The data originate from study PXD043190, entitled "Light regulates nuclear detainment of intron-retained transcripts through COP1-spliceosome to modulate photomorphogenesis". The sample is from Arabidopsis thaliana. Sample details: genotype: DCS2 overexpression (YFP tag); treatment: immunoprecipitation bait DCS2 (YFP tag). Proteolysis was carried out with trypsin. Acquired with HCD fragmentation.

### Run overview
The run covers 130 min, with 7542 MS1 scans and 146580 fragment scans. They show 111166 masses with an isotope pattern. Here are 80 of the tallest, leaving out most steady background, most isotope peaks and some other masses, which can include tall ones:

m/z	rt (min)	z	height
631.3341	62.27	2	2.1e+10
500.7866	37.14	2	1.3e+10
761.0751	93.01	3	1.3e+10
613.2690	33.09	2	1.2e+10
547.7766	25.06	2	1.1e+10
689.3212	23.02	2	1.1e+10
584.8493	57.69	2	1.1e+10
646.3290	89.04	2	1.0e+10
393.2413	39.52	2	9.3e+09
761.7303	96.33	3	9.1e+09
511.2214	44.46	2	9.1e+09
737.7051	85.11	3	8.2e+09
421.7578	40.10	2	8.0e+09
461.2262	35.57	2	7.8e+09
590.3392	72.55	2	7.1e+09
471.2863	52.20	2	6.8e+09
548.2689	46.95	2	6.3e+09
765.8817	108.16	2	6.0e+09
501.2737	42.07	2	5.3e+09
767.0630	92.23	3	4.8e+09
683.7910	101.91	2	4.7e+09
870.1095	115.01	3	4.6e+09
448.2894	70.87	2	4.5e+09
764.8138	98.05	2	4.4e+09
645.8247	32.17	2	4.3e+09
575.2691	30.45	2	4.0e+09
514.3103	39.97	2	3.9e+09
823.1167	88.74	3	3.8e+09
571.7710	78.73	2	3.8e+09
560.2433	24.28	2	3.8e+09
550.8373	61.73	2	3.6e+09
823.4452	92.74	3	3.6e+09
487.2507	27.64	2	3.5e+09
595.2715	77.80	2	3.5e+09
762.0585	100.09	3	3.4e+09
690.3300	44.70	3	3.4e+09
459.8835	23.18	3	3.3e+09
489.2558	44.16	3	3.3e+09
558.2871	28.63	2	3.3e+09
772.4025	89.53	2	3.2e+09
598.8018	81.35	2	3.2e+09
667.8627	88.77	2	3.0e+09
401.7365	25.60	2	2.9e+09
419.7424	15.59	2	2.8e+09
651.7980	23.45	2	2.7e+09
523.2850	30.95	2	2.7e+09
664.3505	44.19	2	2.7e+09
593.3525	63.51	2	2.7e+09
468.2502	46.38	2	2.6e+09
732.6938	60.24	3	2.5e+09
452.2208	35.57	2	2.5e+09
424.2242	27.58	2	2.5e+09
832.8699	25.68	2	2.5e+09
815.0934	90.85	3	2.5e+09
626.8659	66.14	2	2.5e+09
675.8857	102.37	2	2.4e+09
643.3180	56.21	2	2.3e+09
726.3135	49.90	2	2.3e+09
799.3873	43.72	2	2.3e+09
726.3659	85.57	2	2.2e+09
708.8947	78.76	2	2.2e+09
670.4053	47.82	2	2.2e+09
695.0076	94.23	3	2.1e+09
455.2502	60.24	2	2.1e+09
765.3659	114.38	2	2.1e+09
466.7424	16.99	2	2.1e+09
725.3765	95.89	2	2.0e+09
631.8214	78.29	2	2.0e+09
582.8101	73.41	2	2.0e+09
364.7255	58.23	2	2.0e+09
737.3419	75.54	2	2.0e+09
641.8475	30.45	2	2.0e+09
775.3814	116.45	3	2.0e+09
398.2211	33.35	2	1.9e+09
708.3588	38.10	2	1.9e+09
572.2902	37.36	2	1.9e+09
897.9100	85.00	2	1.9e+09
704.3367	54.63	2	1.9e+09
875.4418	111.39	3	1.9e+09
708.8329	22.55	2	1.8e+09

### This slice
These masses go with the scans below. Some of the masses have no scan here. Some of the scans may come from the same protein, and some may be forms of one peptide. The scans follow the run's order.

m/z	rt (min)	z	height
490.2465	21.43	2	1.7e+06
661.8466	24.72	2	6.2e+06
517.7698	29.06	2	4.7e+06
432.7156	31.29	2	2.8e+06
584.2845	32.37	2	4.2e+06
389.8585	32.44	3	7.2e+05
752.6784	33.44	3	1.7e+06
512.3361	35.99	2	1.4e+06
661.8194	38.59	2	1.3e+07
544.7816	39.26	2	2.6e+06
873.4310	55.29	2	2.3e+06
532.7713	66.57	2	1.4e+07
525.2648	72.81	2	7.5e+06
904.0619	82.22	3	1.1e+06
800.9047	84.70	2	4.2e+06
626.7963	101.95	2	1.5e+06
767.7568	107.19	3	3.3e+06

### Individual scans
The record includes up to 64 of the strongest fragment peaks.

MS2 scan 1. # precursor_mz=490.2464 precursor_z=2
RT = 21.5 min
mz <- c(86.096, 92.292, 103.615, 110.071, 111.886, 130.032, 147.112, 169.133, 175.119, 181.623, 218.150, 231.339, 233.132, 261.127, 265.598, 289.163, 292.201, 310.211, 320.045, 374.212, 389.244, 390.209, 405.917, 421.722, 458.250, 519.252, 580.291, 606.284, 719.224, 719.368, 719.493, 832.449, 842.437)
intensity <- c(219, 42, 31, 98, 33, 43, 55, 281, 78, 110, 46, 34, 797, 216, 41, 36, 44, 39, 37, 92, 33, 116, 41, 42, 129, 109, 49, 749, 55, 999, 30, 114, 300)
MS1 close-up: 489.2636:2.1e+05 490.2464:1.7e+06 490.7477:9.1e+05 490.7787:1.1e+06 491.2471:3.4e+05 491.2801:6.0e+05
Peak identities: y1+ +R 175.119, y2+ +N 289.163, y3+ +T 390.209, y4+ +E 519.252, y5+ +S 606.284, y6+ +I 719.368, y7+ +I 832.449, b2+ +M[+15.9949]I 261.127, b3+ +I 374.212, b3-CH4SO+ 310.211, a2+ 233.132, parent-CH4SO++ 458.250, immonium L/I 86.096
First choice: M[+15.9949]IISETNR
Confidence: 0.99

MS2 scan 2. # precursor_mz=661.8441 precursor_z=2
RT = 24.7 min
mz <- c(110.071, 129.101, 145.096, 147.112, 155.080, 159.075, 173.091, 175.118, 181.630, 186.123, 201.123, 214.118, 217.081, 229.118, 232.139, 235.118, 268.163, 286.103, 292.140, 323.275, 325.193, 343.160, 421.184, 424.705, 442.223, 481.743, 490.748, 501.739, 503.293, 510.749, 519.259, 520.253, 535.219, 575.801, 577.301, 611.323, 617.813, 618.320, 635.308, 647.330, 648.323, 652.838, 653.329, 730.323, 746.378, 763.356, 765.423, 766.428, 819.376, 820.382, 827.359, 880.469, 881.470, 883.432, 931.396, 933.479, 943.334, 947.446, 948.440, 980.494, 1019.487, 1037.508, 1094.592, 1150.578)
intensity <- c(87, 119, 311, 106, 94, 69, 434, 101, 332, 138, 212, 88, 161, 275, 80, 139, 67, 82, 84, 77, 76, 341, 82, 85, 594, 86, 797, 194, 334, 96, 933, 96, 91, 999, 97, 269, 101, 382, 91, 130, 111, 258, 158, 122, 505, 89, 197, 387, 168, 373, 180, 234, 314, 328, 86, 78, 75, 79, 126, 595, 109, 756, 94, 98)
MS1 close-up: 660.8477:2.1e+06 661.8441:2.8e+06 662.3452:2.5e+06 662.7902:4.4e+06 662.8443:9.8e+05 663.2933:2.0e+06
Peak identities: y1+ +R 175.118, y4+ +LQS 503.293, y5+ +D 618.320, y6+ +Q 746.378, y7+ +H 883.432, y7++ 442.223, y8+ +P 980.494, y8++ 490.748, y9+ +G 1037.508, y9++ 519.259, y10+ +L 1150.578, y10++ 575.801, y11++ +A 611.323, b2+ +TA 173.091, b6+ 577.301, b8+ +QD 820.382, b9+ +L 933.479, y8-H2O++ 481.743, y9-H2O+ 1019.487, y9-NH3++ 510.749, b2-H2O+ 155.080, b3-H2O+ 268.163, b4-H2O+ 325.193, a2+ 145.096, parent-H2O++ 652.838, parent-NH3++ 653.329, int DL-CO 201.123, int DL 229.118, int PH 235.118, int GPH 292.140, immonium H 110.071
First choice: TALGPHQDLQSR
Confidence: 0.99

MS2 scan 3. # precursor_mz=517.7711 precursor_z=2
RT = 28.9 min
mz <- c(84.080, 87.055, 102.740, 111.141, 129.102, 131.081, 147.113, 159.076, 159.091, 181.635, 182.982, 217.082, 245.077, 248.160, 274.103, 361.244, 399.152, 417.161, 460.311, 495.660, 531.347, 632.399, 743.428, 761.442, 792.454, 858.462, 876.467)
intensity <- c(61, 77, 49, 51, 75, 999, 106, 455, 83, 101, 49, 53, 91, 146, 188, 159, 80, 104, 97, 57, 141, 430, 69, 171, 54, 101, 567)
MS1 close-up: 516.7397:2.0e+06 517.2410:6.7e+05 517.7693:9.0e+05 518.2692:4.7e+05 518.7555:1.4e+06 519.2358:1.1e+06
Peak identities: y1+ +K 147.113, y2+ +T 248.160, y3+ +L 361.244, y4+ +V 460.311, y5+ +A 531.347, y6+ +T 632.399, y7+ +E 761.442, y8+ +D 876.467, b2+ +SA 159.076, b3+ +D 274.103, y1-H2O+ 129.102, y7-H2O+ 743.428, y8-H2O+ 858.462, a2+ 131.081, int DE-CO 217.082, int DE 245.077, int ADET 417.161, immonium K-NH3 84.080
First choice: SADETAVLTK
Confidence: 0.99

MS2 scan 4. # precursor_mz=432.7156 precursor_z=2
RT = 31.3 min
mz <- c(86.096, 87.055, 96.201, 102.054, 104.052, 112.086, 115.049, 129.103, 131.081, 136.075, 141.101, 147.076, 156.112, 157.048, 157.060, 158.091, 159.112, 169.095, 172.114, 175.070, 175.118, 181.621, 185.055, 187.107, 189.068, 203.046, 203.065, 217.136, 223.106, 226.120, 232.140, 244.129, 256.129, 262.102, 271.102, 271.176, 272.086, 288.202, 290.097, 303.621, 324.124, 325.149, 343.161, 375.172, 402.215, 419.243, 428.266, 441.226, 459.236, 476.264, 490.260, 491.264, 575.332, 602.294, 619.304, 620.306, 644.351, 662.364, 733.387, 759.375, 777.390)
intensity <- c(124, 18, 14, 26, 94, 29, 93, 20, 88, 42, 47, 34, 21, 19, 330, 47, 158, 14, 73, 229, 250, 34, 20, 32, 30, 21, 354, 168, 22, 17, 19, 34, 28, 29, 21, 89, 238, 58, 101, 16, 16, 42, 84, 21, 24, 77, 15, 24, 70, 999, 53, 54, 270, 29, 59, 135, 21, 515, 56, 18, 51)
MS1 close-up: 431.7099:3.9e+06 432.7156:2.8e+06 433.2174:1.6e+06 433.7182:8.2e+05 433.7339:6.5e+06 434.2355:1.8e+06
Peak identities: y1+ +R 175.118, y2+ +L 288.202, y3+ +M 419.243, y4+ +G 476.264, y5+ +V 575.332, y6+ +S 662.364, y7+ +D 777.390, b2+ +SD 203.065, b3+ +S 290.097, y1-NH3+ 158.091, y2-NH3+ 271.176, y3-NH3+ 402.215, y4-NH3+ 459.236, y6-H2O+ 644.351, y7-H2O+ 759.375, b2-H2O+ 185.055, b3-H2O+ 272.086, a2+ 175.070, a3+ 262.102, int SV-CO 159.112, int SV-H2O 169.095, int SV 187.107, int GM 189.068, int SVG-H2O 226.120, int SVG 244.129, immonium L/I 86.096, immonium M 104.052, immonium R-NH3 112.086
First choice: SDSVGMLR
Confidence: 0.99

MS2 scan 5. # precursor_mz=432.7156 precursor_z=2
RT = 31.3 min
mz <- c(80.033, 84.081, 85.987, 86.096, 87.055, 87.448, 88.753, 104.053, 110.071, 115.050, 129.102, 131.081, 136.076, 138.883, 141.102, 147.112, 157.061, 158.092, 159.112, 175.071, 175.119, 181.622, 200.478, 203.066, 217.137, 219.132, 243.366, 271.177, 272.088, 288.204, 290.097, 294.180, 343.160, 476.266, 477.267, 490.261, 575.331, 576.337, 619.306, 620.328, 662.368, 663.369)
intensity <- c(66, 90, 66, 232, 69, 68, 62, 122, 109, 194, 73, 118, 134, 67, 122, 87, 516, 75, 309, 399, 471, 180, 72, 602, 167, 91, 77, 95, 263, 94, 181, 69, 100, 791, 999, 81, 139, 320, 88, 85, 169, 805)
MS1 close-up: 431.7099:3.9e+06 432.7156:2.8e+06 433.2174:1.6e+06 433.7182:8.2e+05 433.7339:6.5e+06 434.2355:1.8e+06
The same precursor as scan 4 and at about the same time. Shared peaks include scan 4's b2+, b3+, y1+, y2+, y4+, y5+ and y6+.
Peak identities: y1+ +R 175.119, y2+ +L 288.204, y4+ +GM 476.266, y5+ +V 575.331, y6+ +S 662.368, b2+ +SD 203.066, b3+ +S 290.097, y1-NH3+ 158.092, y2-NH3+ 271.177, b3-H2O+ 272.088, a2+ 175.071, immonium L/I 86.096, immonium M 104.053
First choice: SDSVGMLR
Confidence: 0.99

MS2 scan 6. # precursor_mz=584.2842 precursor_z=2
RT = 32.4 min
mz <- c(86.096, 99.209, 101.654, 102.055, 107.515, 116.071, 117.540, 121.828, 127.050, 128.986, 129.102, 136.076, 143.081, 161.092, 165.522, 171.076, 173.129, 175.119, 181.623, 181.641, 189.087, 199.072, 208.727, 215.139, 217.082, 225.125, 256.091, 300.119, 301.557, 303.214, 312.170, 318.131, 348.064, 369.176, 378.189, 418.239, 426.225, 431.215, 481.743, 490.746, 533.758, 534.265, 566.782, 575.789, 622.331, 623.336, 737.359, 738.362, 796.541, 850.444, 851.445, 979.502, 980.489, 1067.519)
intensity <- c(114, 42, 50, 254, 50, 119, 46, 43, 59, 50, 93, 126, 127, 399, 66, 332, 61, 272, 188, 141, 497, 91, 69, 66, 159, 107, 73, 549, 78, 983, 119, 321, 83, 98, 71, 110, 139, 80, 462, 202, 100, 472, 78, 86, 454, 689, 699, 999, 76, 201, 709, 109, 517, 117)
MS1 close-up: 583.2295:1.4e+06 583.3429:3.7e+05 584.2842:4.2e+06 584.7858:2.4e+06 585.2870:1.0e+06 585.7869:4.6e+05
Peak identities: y1+ +R 175.119, y2+ +K 303.214, y3+ +D 418.239, y5+ +GF 622.331, y6+ +D 737.359, y7+ +L 850.444, y9++ +SE 533.758, b2+ +TS 189.087, b3+ +E 318.131, b4+ +L 431.215, b2-H2O+ 171.076, b3-H2O+ 300.119, a2+ 161.092, int SE-H2O 199.072, int SE 217.082, immonium L/I 86.096, immonium E 102.055
First choice: TSELDGFDKR
Confidence: 0.99

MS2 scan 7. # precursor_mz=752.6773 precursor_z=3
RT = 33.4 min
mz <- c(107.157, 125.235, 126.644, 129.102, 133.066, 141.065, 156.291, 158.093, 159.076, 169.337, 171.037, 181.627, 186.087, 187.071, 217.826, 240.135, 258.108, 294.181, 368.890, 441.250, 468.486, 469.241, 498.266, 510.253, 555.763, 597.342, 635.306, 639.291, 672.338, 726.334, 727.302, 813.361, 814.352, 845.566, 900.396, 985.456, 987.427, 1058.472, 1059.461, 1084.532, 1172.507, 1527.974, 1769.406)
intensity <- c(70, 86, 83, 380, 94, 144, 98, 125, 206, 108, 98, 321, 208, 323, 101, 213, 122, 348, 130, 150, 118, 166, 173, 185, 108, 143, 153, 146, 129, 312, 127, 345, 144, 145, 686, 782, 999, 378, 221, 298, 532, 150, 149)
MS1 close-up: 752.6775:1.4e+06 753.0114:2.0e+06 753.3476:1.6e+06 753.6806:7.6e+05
Peak identities: y2+ +FK 294.181, y4+ +SE 510.253, y5+ +E 639.291, y6+ +S 726.334, y7+ +S 813.361, y8+ +S 900.396, y9+ +S 987.427, y10+ +A 1058.472, y11+ +N 1172.507, b2+ +GE 187.071, b3+ +A 258.108, b11+ 985.456, b12+ +V 1084.532, b14++ +NA 635.306, y1-H2O+ 129.102, a2+ 159.076, int NA-CO 158.093, int NA 186.087, int PSGAGV 469.241
First choice: GEATEKPSGAGVNASSSSESEFK
Confidence: 0.99

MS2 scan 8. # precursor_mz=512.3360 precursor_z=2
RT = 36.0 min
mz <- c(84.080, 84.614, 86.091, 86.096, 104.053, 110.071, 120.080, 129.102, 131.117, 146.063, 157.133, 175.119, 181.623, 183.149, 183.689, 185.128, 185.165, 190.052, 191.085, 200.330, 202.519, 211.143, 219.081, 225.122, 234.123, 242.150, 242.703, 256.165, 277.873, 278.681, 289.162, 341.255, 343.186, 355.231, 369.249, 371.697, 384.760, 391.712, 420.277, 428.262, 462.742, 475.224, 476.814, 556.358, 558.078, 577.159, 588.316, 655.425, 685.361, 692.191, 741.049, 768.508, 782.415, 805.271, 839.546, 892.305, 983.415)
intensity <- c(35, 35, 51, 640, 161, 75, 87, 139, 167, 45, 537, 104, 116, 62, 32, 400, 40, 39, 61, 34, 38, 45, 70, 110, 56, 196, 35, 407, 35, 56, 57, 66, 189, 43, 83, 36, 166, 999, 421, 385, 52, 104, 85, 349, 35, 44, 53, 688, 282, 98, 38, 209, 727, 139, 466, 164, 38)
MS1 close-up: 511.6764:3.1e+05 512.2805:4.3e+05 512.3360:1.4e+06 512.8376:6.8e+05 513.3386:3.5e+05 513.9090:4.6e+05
Peak identities: y1+ +R 175.119, y4+ +PGV 428.262, y5+ +K 556.358, y5++ 278.681, y6+ +V 655.425, y7+ +I 768.508, y7++ 384.760, y8+ +A 839.546, y8++ 420.277, y9++ +I 476.814, b2+ +AI 185.128, b3+ +A 256.165, b4+ +I 369.249, a2+ 157.133, a4+ 341.255, immonium K-NH3 84.080, immonium L/I 86.096
First choice: AIAIVKPGVR
Confidence: 0.99

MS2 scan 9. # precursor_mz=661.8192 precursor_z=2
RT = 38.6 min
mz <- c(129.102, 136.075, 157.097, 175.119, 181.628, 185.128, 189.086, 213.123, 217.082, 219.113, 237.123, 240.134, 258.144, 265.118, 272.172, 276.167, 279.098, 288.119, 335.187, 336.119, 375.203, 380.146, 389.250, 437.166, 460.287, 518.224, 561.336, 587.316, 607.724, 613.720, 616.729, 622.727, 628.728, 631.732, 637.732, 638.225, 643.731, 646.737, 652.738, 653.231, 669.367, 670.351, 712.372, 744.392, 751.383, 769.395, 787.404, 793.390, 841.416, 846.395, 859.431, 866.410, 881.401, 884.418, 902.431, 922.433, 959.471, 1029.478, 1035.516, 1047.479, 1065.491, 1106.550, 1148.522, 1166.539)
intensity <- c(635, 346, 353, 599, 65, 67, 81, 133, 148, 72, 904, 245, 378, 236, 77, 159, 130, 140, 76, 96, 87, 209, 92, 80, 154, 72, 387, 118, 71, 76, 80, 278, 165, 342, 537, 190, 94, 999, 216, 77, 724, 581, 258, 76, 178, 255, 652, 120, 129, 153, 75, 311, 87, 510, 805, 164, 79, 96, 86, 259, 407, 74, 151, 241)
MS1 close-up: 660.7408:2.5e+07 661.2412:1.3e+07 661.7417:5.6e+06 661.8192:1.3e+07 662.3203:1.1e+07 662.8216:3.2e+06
Peak identities: y7+ 793.390, y8+ +E 922.433, y9+ +L 1035.516, y10+ +A 1106.550, b2+ +SE 217.082, b3+ +A 288.119, b10+ 1047.479, y1-H2O+ 129.102, y2-H2O+ 258.144, b10-H2O+ 1029.478, a2+ 189.086
First choice: SEALEETVTSEK
Confidence: 0.75

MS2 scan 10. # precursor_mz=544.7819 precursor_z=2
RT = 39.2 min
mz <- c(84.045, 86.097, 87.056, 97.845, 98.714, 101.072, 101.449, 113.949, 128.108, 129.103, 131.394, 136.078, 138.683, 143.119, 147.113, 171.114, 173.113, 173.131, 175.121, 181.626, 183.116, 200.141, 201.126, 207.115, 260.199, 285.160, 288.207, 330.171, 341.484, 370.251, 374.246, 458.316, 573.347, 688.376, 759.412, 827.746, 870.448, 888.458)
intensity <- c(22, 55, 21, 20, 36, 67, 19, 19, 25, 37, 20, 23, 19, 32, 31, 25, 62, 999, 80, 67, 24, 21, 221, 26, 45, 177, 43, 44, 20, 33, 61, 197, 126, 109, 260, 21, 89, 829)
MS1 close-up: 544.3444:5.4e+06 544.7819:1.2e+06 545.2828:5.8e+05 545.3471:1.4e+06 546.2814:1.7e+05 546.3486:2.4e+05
Peak identities: y1+ +R 175.121, y2+ +I 288.207, y7+ 759.412, y8+ +E 888.458, b2+ +SI 201.126, b3+ +E 330.171, y8-H2O+ 870.448, b2-H2O+ 183.116, a2+ 173.131, immonium E-H2O 84.045, immonium L/I 86.097
First choice: SIEGTTPDIR
Confidence: 0.60

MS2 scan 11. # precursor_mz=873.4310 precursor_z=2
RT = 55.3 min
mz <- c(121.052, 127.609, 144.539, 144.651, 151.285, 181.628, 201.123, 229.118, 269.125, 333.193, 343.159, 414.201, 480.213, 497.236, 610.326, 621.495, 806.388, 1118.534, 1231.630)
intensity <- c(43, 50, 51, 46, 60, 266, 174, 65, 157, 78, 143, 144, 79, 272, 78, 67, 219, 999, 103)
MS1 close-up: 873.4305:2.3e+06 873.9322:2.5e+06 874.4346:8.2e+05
Peak identities: y8+ 806.388, y11+ +PTN 1118.534, y12+ +I 1231.630, b2+ +DI 229.118, b3+ +N 343.159, b4+ +A 414.201, b5-H2O+ 497.236, b6-H2O+ 610.326, a2+ 201.123
First choice: DINATIPTNPSSETASK
Confidence: 0.90

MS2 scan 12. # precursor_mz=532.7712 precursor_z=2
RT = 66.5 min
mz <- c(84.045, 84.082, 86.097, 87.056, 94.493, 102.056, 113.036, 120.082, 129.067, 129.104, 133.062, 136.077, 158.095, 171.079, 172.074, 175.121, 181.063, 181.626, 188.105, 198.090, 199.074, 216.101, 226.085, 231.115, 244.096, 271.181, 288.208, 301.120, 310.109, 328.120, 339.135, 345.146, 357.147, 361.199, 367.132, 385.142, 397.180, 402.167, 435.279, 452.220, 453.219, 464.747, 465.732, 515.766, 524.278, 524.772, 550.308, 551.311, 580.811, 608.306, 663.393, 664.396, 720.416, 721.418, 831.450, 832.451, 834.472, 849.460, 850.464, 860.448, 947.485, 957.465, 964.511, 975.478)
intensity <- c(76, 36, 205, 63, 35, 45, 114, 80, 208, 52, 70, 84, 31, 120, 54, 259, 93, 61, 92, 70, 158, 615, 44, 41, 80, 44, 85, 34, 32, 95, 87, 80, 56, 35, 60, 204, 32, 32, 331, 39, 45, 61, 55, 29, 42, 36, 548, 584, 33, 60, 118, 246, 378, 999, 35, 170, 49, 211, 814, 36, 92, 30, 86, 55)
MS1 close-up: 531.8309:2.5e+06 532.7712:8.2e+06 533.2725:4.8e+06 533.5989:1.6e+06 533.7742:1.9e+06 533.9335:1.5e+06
Peak identities: y1+ +R 175.121, y2+ +L 288.208, y3+ +F 435.279, y4+ +D 550.308, y5+ +I 663.393, y6+ +G 720.416, y7+ +E 849.460, b2+ +TN 216.101, b3+ +E 345.146, b4+ +G 402.167, y1-NH3+ 158.095, y2-NH3+ 271.181, y7-H2O+ 831.450, b2-H2O+ 198.090, b2-NH3+ 199.074, b3-NH3+ 328.120, b4-NH3+ 385.142, a2+ 188.105, int NE-H2O 226.085, int NE 244.096, int NEG 301.120, immonium E-H2O 84.045, immonium L/I 86.097, immonium N 87.056, immonium E 102.056, immonium F 120.082
First choice: TNEGIDFLR
Confidence: 0.99

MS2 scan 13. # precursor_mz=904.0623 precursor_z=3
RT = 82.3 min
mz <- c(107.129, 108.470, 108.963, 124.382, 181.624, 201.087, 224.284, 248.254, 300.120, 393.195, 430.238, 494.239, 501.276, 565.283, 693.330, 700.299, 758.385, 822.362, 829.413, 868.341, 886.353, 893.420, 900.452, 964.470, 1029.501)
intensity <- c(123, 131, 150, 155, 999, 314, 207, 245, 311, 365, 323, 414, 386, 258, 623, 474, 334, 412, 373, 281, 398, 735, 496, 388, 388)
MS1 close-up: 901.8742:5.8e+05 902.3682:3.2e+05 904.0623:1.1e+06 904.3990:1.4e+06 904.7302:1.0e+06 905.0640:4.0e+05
Peak identities: y3+ +AM[+15.9949]R 393.195, y4+ +T 494.239, y5+ +A 565.283, y6+ +Q 693.330, y7+ +E 822.362, y8+ +A 893.420, y9+ +A 964.470, b9+ 886.353, y5-CH4SO+ 501.276, y7-CH4SO+ 758.385, y8-CH4SO+ 829.413, y9-CH4SO+ 900.452, y10-CH4SO+ 1029.501, b9-H2O+ 868.341, int AE 201.087
First choice: QGGDGNEEVSETITAEEAAEQATAM[+15.9949]R
Confidence: 0.90

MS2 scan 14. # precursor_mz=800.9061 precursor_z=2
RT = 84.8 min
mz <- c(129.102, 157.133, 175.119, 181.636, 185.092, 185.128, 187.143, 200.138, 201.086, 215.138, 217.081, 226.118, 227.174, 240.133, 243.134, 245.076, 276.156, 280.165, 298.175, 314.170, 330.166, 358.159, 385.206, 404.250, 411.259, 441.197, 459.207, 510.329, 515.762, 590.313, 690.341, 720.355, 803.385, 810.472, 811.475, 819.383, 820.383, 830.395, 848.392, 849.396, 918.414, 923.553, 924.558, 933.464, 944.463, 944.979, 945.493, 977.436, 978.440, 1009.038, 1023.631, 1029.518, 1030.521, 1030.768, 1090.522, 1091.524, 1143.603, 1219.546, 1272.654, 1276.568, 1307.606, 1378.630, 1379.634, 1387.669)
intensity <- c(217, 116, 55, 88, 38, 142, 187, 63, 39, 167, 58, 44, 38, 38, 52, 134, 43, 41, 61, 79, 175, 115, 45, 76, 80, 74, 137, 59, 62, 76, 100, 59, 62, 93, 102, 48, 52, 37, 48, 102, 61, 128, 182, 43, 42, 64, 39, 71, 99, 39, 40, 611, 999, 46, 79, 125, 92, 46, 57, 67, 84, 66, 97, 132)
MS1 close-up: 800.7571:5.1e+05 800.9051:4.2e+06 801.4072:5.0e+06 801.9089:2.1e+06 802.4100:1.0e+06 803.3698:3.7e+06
Peak identities: y1+ +R 175.119, y6+ 690.341, y7+ +E 819.383, y9+ +PL 1029.518, b2+ +TL 215.138, b3+ +D 330.166, b4+ +E 459.207, b4-H2O+ 441.197, a2+ 187.143, int LEA 314.170, int LDE 358.159
First choice: TLDELPLEAESVER
Confidence: 0.99

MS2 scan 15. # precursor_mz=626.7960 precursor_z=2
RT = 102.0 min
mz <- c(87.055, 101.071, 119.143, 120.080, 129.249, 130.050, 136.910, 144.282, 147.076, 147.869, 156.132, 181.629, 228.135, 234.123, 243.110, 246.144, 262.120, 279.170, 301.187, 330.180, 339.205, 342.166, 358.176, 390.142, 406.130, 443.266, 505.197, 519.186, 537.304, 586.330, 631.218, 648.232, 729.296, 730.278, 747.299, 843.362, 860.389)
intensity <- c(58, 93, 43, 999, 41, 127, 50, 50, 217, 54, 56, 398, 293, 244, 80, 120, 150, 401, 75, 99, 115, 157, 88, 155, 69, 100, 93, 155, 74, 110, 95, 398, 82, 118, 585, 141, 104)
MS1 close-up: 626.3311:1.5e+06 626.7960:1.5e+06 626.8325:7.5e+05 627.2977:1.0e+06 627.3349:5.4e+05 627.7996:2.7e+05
Peak identities: y2+ +FL 279.170, b2+ +NQ 243.110, b3+ +M[+15.9949] 390.142, b4+ +E 519.186, b5+ +E 648.232, b6+ +V 747.299, b7+ +I 860.389, b6-H2O+ 729.296, b6-NH3+ 730.278, b7-NH3+ 843.362, a1+ 87.055, int IN 228.135, int NF-CO 234.123, int NF 262.120, int M[+15.9949]EE 406.130, int M[+15.9949]EEV 505.197, immonium Q 101.071, immonium F 120.080
First choice: NQM[+15.9949]EEVINFL
Confidence: 0.99

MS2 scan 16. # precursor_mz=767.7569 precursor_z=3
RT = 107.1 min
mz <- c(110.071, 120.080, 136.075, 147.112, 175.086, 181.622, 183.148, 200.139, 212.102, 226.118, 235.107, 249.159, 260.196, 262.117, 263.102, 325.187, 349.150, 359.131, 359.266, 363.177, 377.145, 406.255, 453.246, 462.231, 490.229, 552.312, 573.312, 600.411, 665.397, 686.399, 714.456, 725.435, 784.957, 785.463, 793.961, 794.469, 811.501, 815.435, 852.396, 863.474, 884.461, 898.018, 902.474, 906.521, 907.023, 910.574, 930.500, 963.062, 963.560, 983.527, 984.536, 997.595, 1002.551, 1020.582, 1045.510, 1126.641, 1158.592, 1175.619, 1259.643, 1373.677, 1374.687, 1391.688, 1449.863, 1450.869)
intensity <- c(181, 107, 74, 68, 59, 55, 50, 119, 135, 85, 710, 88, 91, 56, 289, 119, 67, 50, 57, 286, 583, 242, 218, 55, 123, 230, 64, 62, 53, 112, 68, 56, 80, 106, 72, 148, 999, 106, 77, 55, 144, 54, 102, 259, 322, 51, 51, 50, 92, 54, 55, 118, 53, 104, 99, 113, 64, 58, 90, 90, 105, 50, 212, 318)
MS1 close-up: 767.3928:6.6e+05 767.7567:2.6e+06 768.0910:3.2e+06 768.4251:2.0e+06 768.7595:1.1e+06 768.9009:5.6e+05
Peak identities: y1+ +K 147.112, y2+ +I 260.196, y3+ +V 359.266, y5+ +LQ 600.411, y7+ +PN 811.501, y7++ 406.255, y8+ +V 910.574, y9+ +S 997.595, y10+ +E 1126.641, y13+ +PLI 1449.863, y13++ 725.435, y14++ +H 793.961, y16++ +PQ 906.521, y17++ +L 963.062, b2+ +DF 263.102, b3+ +N 377.145, b4+ +L 490.229, b7+ +PQH 852.396, b10+ +PLI 1175.619, b12+ +ES 1391.688, y7-NH3+ 794.469, y14-H2O++ 784.957, b3-H2O+ 359.131, b9-NH3+ 1045.510, b10-NH3+ 1158.592, b12-H2O+ 1373.677, a2+ 235.107, a3+ 349.150, a4+ 462.231, int PN 212.102, int PQ 226.118, int FN 262.117, int NLP 325.187, int PQH 363.177, int NLPQ 453.246, int PNLQV 552.312, int PQHPL 573.312, int PNLQVI 665.397, int PQHPLI 686.399, immonium H 110.071, immonium F 120.080, y14-H2O++ isotope 785.463, y16++ isotope 907.023, y17++ isotope 963.560, b12-H2O+ isotope 1374.687, y13+ isotope 1450.869
First choice: DFNLPQHPLIESVPNLQVIK
Confidence: 0.99

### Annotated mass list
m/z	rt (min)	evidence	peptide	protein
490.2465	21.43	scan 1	M[+15.9949]IISETNR	RPS10B
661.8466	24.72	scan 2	TALGPHQDLQSR	CLMP1
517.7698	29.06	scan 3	SADETAVLTK	PTEN2A
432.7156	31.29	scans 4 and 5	SDSVGMLR	CLMP1
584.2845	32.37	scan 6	TSELDGFDKR	PTEN2A
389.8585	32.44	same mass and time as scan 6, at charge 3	TSELDGFDKR	PTEN2A
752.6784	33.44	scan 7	GEATEKPSGAGVNASSSSESEFK	PTEN2A
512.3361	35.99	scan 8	AIAIVKPGVR	MAP1A
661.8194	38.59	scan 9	SEALEETVTSEK (uncertain)	CLMP1, if the peptide is right
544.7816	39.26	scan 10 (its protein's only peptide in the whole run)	SIEGTTPDIR (uncertain)	F15D2.14, if the peptide is right (rests on one peptide)
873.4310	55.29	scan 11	DINATIPTNPSSETASK	PTEN2A
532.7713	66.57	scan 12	TNEGIDFLR	RPS10B
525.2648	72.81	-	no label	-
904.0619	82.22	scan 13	QGGDGNEEVSETITAEEAAEQATAM[+15.9949]R	CLMP1
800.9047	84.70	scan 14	TLDELPLEAESVER	DRP3B
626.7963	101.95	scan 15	NQM[+15.9949]EEVINFL	PTEN2A
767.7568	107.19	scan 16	DFNLPQHPLIESVPNLQVIK	RPS10B

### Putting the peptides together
- Scans 1, 12 and 16: 3 peptides of Small ribosomal subunit protein eS10y (RPS10B, Q9FFS8). These scans cover residues 1-8, 26-45 and 70-78 of its 180 residues.
- Scans 2, 4, 5 and 13: 3 peptides of Protein CLMP1 (CLMP1, O48802). These scans cover residues 170-181, 369-376 and 654-679 of its 751 residues. Scan 9 may belong here too.
- Scans 3, 6, 7, 11 and 15: 5 peptides of Phosphatidylinositol 3,4,5-trisphosphate 3-phosphatase and protein-tyrosine-phosphatase PTEN2A (PTEN2A, Q9LT75). These scans cover residues 187-196, 433-442, 457-473, 535-544 and 569-591 of its 611 residues.